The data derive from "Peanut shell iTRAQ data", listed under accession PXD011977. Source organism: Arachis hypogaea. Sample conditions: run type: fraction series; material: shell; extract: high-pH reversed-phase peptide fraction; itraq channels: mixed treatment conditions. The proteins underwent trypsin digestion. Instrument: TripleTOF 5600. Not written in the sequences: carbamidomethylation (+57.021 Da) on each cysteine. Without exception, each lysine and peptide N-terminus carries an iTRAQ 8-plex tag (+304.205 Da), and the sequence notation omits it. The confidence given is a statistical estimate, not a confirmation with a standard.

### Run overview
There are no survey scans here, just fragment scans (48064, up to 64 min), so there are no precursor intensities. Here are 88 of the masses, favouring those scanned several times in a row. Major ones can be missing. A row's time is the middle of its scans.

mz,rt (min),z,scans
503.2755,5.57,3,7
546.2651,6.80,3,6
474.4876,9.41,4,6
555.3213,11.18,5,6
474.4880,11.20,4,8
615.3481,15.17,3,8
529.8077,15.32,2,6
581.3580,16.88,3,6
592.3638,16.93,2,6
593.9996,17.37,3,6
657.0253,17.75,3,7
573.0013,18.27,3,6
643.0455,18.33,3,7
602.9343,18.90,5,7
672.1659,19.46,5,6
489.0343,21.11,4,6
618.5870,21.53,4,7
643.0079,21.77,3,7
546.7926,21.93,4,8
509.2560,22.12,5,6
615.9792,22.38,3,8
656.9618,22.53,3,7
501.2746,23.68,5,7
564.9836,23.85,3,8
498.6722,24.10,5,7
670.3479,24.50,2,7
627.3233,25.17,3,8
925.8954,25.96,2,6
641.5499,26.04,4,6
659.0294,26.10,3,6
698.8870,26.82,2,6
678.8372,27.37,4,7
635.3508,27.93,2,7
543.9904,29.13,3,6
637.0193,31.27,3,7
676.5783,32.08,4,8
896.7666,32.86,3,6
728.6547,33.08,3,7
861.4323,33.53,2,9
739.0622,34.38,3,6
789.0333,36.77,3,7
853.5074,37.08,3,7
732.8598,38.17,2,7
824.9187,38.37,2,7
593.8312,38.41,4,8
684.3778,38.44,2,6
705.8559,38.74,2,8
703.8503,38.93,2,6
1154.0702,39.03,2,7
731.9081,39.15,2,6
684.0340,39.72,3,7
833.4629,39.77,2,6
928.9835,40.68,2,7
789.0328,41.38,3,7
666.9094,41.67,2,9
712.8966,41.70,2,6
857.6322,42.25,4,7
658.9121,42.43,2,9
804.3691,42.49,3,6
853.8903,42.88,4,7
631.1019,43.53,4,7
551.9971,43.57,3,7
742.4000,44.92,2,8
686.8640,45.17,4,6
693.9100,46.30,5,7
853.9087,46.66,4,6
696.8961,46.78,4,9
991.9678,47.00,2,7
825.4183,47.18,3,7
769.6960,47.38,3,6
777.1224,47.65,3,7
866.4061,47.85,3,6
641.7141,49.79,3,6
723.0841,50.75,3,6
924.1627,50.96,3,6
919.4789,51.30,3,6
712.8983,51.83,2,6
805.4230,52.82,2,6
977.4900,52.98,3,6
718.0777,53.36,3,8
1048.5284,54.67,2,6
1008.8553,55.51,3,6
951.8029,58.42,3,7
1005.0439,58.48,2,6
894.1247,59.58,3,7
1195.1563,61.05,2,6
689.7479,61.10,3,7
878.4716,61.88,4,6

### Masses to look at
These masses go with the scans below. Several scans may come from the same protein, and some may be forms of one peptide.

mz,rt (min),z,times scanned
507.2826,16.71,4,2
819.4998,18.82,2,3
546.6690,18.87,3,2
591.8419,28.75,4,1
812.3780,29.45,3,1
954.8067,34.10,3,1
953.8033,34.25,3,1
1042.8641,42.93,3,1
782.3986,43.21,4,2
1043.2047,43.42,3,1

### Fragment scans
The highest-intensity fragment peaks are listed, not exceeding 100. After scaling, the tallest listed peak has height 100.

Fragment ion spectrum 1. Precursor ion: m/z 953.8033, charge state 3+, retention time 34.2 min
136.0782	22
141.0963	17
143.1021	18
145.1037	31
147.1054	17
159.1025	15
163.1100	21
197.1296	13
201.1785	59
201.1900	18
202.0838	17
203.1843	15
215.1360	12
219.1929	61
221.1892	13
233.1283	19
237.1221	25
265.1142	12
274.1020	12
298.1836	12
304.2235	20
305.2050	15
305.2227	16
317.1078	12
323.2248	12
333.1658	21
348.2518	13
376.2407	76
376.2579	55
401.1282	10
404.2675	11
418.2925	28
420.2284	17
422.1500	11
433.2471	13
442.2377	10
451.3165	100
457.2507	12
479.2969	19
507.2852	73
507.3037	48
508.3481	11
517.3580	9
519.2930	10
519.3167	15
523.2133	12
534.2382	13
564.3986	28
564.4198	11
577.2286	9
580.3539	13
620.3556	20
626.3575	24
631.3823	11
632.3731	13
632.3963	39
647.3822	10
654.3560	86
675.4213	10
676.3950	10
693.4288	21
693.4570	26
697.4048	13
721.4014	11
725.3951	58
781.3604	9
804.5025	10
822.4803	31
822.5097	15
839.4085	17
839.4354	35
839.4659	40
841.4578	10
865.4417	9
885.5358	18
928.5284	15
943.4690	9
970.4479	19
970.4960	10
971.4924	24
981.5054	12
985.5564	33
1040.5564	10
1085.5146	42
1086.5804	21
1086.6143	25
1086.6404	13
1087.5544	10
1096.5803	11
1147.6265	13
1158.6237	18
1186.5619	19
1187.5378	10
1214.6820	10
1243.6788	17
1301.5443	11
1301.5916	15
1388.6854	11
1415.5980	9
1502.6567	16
Peaks accounted for: y1 +K = 451.3165; y2 +L = 564.3986; y3 +E = 693.4570; y4 +E = 822.4803; y5 +Y = 985.5564; y6 +T = 1086.6143; b2 +AM = 507.2852; b3 +F = 654.3560; b4 +A = 725.3951; b5 +N = 839.4354; b6 +M = 970.4960; b7 +D = 1085.5146; b8 +T = 1186.5619; b9 +D = 1301.5916; b10 +N = 1415.5980; b11 +S = 1502.6567; y3-H2O = 675.4213; a1 = 348.2518; a2 = 479.2969; a3 = 626.3575; a4 = 697.4048; internal-DNS = 317.1078; Imm-Y = 136.0782
Proposed peptide: AMFANMDTDNSGTITYEELK, probability 99%
From: non-specific serine/threonine protein kinase (Ahy_A04g021220, A0A445DJR0)

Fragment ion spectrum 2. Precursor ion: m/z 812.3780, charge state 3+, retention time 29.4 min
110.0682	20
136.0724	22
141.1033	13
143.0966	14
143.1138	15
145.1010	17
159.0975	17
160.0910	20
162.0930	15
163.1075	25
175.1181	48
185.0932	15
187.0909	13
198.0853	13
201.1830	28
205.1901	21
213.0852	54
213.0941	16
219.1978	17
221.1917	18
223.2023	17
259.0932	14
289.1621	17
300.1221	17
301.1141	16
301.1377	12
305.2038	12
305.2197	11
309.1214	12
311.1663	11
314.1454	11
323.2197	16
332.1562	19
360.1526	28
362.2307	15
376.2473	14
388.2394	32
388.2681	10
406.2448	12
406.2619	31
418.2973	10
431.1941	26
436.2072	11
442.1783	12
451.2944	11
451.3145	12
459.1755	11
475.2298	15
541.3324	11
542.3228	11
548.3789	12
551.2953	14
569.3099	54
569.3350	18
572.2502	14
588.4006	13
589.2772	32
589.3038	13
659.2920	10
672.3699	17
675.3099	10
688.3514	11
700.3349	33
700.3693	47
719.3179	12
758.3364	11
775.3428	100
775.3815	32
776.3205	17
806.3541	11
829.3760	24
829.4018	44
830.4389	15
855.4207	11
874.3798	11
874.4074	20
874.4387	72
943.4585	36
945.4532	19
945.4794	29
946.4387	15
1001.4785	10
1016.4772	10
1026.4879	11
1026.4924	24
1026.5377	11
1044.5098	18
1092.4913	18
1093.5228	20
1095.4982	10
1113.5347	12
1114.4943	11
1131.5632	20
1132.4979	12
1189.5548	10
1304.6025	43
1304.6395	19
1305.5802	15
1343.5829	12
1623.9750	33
Peaks accounted for: y1 +R = 175.1181; y2 +N = 289.1621; y4 +NW = 589.2772; y6 +GE = 775.3428; y7 +V = 874.4074; y8 +A = 945.4532; y11 +PDF = 1304.6025; b1 +T = 406.2619; b2 +Y = 569.3350; b3 +M = 700.3693; b4 +E = 829.4018; b5 +N = 943.4585; b6 +T = 1044.5098; b9 +SPD = 1343.5829; y4-NH3 = 572.2502; y6-NH3 = 758.3364; y10-H2O = 1189.5548; b6-H2O = 1026.4879; b7-H2O = 1113.5347; b7-NH3 = 1114.4943; a2 = 541.3324; a3 = 672.3699; internal-GEN = 301.1141; internal-PDF = 360.1526; internal-PDFA = 431.1941
Proposed peptide: TYMENTSPDFAVGENWNR, probability 99%
From: Alpha-amylase (Ahy_B06g086024, A0A444YWK1)

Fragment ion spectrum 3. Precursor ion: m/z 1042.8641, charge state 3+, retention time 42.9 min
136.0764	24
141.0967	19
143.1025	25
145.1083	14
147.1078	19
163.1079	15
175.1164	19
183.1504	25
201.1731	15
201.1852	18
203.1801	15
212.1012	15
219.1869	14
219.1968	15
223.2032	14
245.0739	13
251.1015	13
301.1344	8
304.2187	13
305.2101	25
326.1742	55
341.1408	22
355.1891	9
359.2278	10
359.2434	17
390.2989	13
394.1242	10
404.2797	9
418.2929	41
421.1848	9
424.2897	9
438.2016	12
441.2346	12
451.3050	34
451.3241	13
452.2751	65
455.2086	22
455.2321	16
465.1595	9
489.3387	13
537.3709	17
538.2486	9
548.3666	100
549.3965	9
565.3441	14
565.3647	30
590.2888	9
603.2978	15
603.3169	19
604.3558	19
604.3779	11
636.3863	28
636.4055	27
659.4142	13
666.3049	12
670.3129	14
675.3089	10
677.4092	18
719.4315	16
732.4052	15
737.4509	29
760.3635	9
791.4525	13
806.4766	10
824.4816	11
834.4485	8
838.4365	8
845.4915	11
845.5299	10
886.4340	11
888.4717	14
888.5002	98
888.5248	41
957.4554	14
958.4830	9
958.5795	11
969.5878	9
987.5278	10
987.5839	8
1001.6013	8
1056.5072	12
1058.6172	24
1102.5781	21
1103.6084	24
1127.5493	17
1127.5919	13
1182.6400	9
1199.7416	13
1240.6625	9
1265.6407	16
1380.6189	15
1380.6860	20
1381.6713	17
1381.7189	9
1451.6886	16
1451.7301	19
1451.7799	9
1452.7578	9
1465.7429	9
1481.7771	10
Peaks accounted for: y1 +K = 451.3241; y2 +P = 548.3666; y3 +E = 677.4092; y4 +N = 791.4525; y5 +P = 888.5002; y6 +L = 1001.6013; y7 +G = 1058.6172; y10 +DEY = 1465.7429; y12²⁺ +PL = 838.4365; b1 +F = 452.2751; b2 +I = 565.3647; b3 +A = 636.4055; b4 +T = 737.4509; b5 +S = 824.4816; b6 +Y = 987.5278; b7 +D = 1102.5781; b8 +Y = 1265.6407; b9 +D = 1380.6860; b10 +A = 1451.6886; y3-H2O = 659.4142; b4-H2O = 719.4315; b5-H2O = 806.4766; a1 = 424.2897; a2 = 537.3709; internal-DYD = 394.1242; internal-PNEP = 438.2016; internal-DYDA = 465.1595; Imm-Y = 136.0764; whole tag = 305.2101
Proposed peptide: FIATSYDYDAPLDEYGLPNEPK, probability 99%
From: Beta-galactosidase (Ahy_B03g065704, A0A445A266)

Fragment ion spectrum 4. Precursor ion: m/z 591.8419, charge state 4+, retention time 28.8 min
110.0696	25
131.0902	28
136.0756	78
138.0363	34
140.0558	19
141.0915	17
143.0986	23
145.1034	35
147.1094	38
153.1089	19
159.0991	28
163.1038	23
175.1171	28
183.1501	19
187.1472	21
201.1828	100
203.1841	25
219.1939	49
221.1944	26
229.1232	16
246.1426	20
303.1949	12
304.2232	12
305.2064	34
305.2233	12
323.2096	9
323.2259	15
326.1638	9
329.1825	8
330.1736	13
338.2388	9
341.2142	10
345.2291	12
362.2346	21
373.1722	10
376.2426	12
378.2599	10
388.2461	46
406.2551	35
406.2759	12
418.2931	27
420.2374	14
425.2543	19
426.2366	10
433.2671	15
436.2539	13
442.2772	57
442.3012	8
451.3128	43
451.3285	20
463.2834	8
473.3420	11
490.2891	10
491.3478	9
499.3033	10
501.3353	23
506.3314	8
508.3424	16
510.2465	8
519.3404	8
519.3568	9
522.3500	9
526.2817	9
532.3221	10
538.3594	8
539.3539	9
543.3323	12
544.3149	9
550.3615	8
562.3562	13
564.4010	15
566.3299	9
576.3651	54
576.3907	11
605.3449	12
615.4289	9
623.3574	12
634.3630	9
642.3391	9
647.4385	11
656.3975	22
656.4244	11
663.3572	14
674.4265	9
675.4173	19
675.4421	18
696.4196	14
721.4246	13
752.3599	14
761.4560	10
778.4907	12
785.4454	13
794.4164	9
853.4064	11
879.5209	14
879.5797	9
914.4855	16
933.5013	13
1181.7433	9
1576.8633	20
Peaks accounted for: y1 +R = 175.1171; y3 +LG = 345.2291; y4 +P = 442.2772; y5 +T = 543.3323; y6 +L = 656.3975; y7 +E = 785.4454; y8 +E = 914.4855; y11 +DDK = 1576.8633; y11³⁺ = 526.2817; b1 +T = 406.2551; b2 +I = 519.3404; b3 +G = 576.3651; b4 +V = 675.4421; y4-NH3 = 425.2543; b2-H2O = 501.3353; a1 = 378.2599; a2 = 491.3478; a4 = 647.4385
Proposed peptide: TIGVLDDKEELTPLGR, probability 99%
From: RNA helicase (Ahy_A02g005704, A0A445E7Q7)

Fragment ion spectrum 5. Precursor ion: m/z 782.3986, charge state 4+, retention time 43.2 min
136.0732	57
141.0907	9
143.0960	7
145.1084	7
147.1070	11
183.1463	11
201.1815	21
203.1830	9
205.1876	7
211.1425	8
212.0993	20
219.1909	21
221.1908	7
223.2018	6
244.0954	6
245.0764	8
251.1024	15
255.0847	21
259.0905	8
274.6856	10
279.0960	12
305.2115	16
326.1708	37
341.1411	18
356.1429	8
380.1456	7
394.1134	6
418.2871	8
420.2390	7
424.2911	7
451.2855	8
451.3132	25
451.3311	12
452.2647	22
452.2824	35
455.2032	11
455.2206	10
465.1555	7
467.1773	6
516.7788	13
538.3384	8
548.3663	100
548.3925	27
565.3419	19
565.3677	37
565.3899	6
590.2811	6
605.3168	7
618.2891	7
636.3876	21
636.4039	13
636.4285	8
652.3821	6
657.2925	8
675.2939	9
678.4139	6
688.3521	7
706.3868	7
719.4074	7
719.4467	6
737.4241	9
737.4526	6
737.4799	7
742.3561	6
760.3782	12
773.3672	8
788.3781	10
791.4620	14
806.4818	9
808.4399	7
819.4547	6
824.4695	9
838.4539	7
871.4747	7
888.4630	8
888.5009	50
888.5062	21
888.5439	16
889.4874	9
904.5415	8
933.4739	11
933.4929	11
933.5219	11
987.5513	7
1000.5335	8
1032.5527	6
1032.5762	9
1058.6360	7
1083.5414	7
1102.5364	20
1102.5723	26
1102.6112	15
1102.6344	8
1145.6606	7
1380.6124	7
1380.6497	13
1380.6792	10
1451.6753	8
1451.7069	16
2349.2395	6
Same neutral mass as scan 3, in a different charge state and at about the same time. Shared peaks include scan 3's b5, b7, b10, y1, y2, y4, y5 and y12²⁺.
Peaks accounted for: y1 +K = 451.3132; y2 +P = 548.3663; y2²⁺ = 274.6856; y4 +NE = 791.4620; y5 +P = 888.5062; y12²⁺ = 838.4539; b1 +F = 452.2824; b2 +I = 565.3677; b3 +A = 636.4039; b4 +T = 737.4526; b5 +S = 824.4695; b6 +Y = 987.5513; b7 +D = 1102.5723; b9 +YD = 1380.6497; b10 +A = 1451.7069; y5-NH3 = 871.4747; b4-H2O = 719.4467; b5-H2O = 806.4818; a1 = 424.2911; internal-PLD = 326.1708; internal-TSYD = 467.1773; Imm-Y = 136.0732; whole tag = 305.2115
Proposed peptide: FIATSYDYDAPLDEYGLPNEPK, probability 99%
From: Beta-galactosidase (Ahy_B03g065704, A0A445A266)

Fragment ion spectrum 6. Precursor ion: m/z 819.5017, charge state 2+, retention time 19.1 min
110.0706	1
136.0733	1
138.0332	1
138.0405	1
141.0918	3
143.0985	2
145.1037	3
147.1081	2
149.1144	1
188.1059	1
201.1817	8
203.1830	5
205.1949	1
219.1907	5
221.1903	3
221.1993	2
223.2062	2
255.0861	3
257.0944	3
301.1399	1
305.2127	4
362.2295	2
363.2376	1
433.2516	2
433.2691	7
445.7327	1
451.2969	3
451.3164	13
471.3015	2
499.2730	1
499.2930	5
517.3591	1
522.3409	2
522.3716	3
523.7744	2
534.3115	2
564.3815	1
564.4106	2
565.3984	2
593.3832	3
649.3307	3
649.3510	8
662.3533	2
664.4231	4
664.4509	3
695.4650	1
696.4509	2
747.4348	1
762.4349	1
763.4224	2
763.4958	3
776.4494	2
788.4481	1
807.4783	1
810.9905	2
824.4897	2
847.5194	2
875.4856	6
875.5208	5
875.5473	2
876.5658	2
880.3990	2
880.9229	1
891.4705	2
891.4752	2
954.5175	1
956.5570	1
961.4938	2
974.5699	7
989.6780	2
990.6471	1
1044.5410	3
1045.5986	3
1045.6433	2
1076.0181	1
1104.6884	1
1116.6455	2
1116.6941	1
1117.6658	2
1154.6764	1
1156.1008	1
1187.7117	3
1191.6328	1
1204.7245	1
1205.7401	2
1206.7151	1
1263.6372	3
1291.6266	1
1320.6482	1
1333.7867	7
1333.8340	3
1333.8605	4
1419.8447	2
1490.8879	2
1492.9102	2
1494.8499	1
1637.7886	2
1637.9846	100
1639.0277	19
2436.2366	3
Peaks accounted for: y1 +K = 451.3164; y3 +AA = 593.3832; y4 +A = 664.4231; y5 +V = 763.4958; y6 +L = 876.5658; y7 +L = 989.6780; y8 +D = 1104.6884; y9 +T = 1205.7401; b1 +Q = 433.2691; b2 +T = 534.3115; b3 +D = 649.3510; b4 +L = 762.4349; b5 +L = 875.5208; b6 +V = 974.5699; b7 +A = 1045.5986; b8 +A = 1116.6455; b9 +A = 1187.7117; b6-H2O = 956.5570; a5 = 847.5194; prec-NH3²⁺ = 810.9905; whole tag = 305.2127
Proposed peptide: QTDLLVAAAK, probability 99%
From: 3-deoxy-8-phosphooctulonate synthase (Ahy_A04g017877, A0A445DCB5)

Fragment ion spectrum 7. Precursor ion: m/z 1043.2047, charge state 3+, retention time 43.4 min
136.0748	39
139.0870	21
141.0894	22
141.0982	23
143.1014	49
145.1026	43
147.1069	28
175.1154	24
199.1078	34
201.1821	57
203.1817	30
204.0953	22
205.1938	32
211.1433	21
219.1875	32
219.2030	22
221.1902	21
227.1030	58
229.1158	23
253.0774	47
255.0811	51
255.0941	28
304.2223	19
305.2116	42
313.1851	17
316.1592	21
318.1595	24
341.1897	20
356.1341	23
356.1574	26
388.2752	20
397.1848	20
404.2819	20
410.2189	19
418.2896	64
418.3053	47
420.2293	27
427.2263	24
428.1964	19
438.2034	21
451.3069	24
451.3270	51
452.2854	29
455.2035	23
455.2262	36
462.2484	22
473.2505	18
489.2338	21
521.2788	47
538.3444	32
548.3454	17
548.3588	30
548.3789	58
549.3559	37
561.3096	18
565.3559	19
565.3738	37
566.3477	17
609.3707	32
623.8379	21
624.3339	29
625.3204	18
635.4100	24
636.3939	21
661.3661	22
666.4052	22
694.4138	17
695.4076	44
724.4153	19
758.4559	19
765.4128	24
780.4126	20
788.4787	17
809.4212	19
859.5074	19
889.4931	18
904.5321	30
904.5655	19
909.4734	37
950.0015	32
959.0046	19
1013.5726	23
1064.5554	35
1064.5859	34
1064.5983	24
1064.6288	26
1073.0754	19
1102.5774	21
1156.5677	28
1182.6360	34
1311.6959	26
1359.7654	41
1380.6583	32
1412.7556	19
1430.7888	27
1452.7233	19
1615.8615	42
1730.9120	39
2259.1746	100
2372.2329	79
Peaks accounted for: b18²⁺ = 1412.7556; b5-H2O²⁺ = 609.3707; b7-H2O²⁺ = 695.4076; whole tag = 305.2116
Proposed peptide: RPMKNDGNDHDLHIWTERER, probability 20%; alternatively FIATSYDYDAPLDEYGLPNEPK as its M+1 isotope, probability 20%; alternatively FIATSYDYDAPLDEYGLPN[+0.9840]EPK, probability 5%; alternatively something else, probability 55%

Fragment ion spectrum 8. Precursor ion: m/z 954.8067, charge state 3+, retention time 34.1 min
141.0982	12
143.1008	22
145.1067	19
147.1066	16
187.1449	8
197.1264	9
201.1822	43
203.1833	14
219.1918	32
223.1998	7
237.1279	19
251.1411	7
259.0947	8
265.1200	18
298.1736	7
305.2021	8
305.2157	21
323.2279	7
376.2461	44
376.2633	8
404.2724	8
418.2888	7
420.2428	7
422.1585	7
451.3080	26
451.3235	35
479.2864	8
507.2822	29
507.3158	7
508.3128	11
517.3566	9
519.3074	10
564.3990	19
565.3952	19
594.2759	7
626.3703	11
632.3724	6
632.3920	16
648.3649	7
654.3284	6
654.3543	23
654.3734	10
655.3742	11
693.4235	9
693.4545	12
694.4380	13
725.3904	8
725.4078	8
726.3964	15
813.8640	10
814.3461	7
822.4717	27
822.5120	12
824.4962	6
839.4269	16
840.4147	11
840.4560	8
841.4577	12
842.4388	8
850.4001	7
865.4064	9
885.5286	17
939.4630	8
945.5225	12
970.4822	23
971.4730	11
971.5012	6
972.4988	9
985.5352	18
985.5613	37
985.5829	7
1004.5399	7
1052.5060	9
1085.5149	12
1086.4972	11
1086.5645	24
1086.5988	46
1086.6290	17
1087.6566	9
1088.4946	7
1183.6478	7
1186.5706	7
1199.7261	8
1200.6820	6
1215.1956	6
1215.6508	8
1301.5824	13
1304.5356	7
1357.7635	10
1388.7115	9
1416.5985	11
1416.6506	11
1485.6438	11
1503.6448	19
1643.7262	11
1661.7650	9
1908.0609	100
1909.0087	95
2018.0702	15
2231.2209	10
Peaks accounted for: y1 +K = 451.3235; y2 +L = 564.3990; y3 +E = 693.4545; y4 +E = 822.4717; y5 +Y = 985.5613; y6 +T = 1086.5988; y9 +GTI = 1357.7635; b1 +A = 376.2461; b2 +M = 507.2822; b3 +F = 654.3543; b4 +A = 725.3904; b5 +N = 839.4269; b6 +M = 970.4822; b7 +D = 1085.5149; b8 +T = 1186.5706; b9 +D = 1301.5824; b11-NH3 = 1485.6438; b13-NH3 = 1643.7262; a2 = 479.2864; a3 = 626.3703; internal-YEE = 422.1585; whole tag = 305.2157; b4+i = 726.3964
Proposed peptide: AMFANMDTDNSGTITYEELK as its M+3 isotope, probability 70%; alternatively AMFANMDTDN[+0.9840]SGTITYEELK as its M+2 isotope, probability 30%
From: non-specific serine/threonine protein kinase (Ahy_A04g021220, A0A445DJR0)

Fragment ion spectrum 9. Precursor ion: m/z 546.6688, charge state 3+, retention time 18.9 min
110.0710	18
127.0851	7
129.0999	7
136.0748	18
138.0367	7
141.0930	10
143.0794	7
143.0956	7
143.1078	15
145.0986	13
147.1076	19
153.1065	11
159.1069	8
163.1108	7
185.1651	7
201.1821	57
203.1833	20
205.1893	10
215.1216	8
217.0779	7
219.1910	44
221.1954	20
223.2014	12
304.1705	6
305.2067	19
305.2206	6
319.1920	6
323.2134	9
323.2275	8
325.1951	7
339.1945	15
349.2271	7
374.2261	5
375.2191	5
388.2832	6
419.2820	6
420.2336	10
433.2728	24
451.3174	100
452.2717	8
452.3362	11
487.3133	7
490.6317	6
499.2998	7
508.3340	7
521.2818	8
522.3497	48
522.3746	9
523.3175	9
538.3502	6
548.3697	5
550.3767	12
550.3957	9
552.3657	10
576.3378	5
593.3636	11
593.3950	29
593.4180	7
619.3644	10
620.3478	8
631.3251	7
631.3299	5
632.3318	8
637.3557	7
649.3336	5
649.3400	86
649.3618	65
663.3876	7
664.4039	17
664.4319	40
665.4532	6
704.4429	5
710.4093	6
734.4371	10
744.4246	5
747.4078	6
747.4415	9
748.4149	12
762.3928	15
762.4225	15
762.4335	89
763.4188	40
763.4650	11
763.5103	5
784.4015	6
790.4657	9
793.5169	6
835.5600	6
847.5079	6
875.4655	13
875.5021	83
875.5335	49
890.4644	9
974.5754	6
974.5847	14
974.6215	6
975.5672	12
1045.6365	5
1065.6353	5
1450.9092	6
Same neutral mass as scan 6, at another charge and at about the same time. Recurring here: that scan's b3, b4, b5, b6, y1, y3, y4 and y5.
Peaks accounted for: y1 +K = 451.3174; y2 +A = 522.3497; y3 +A = 593.3950; y4 +A = 664.4319; y5 +V = 763.5103; b1 +Q = 433.2728; b3 +TD = 649.3400; b4 +L = 762.4335; b5 +L = 875.5021; b6 +V = 974.5847; b7 +A = 1045.6365; b3-H2O = 631.3299; b3-NH3 = 632.3318; b4-H2O = 744.4246; a4 = 734.4371
Proposed peptide: QTDLLVAAAK, probability 99%
From: 3-deoxy-8-phosphooctulonate synthase (Ahy_A04g017877, A0A445DCB5)

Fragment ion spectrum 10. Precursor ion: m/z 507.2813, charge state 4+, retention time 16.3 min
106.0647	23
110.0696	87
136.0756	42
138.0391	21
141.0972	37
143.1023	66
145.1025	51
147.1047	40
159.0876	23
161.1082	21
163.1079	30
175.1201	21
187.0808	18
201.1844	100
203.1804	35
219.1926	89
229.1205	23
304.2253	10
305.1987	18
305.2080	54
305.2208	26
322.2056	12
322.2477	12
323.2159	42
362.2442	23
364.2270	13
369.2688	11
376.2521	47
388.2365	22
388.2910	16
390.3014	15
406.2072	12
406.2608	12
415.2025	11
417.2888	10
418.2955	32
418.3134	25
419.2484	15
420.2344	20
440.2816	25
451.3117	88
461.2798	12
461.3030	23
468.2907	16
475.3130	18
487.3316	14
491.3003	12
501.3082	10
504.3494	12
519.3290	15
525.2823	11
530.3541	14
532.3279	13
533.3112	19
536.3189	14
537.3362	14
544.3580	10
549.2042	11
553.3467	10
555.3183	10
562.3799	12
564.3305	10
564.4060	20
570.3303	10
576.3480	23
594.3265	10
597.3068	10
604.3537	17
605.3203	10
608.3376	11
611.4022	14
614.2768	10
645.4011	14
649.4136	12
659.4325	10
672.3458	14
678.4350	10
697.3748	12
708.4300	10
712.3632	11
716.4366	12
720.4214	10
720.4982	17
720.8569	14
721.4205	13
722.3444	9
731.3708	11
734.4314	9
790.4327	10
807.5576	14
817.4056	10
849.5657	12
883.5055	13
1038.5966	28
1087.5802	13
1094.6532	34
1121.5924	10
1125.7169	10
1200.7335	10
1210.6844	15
Peaks accounted for: no ion series assigned
Proposed peptide: not identified

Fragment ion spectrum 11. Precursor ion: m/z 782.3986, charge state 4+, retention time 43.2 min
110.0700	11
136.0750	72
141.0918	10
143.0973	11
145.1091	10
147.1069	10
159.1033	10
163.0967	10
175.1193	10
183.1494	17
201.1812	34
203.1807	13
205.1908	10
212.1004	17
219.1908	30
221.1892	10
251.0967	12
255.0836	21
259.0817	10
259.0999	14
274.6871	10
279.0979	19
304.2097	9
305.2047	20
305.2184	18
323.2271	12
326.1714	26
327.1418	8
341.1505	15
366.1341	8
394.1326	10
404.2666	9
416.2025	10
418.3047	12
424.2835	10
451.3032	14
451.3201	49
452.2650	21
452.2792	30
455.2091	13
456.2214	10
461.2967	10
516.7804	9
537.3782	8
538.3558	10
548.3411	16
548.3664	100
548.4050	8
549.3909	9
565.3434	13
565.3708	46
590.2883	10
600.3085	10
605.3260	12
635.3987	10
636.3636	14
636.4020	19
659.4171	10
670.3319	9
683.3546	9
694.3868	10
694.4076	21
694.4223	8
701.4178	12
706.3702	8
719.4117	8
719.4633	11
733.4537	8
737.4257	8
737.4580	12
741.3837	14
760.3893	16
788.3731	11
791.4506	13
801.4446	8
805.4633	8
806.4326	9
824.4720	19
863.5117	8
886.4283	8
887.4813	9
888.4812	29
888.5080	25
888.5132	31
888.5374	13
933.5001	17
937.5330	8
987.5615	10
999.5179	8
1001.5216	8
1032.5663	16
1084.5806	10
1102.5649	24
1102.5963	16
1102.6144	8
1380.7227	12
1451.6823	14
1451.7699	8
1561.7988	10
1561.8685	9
The same precursor as scan 5 and at about the same time. Shared peaks include that scan's b6, b7, b10, y1, y2, y2²⁺, y4 and y5.
Peaks accounted for: y1 +K = 451.3201; y2 +P = 548.3664; y2²⁺ = 274.6871; y4 +NE = 791.4506; y5 +P = 888.5080; b1 +F = 452.2792; b2 +I = 565.3708; b3 +A = 636.4020; b4 +T = 737.4580; b5 +S = 824.4720; b6 +Y = 987.5615; b7 +D = 1102.5649; b10 +YDA = 1451.6823; y11-NH3 = 1561.7988; b7-H2O = 1084.5806; a1 = 424.2835; a2 = 537.3782; internal-PLD = 326.1714; internal-PLDE = 455.2091; Imm-Y = 136.0750
Proposed peptide: FIATSYDYDAPLDEYGLPNEPK, probability 99%
From: Beta-galactosidase (Ahy_B03g065704, A0A445A266)

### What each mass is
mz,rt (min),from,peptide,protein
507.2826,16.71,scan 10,not assigned,-
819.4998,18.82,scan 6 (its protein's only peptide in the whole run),QTDLLVAAAK,3-deoxy-8-phosphooctulonate synthase (A0A445DCB5) (rests on one peptide)
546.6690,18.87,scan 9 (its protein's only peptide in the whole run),QTDLLVAAAK,3-deoxy-8-phosphooctulonate synthase (A0A445DCB5) (rests on one peptide)
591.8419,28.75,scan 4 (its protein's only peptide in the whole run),TIGVLDDKEELTPLGR,RNA helicase (A0A445E7Q7) (rests on one peptide)
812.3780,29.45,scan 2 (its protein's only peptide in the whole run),TYMENTSPDFAVGENWNR,Alpha-amylase (A0A444YWK1) (rests on one peptide)
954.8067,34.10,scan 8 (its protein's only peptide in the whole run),AMFANMDTDNSGTITYEELK as its M+3 isotope (uncertain),non-specific serine/threonine protein kinase (A0A445DJR0) (rests on one peptide)
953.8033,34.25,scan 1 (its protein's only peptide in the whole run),AMFANMDTDNSGTITYEELK,non-specific serine/threonine protein kinase (A0A445DJR0) (rests on one peptide)
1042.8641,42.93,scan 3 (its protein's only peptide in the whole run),FIATSYDYDAPLDEYGLPNEPK,Beta-galactosidase (A0A445A266) (rests on one peptide)
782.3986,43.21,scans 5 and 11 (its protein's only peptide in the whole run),FIATSYDYDAPLDEYGLPNEPK,Beta-galactosidase (A0A445A266) (rests on one peptide)
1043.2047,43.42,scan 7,RPMKNDGNDHDLHIWTERER (only a guess),-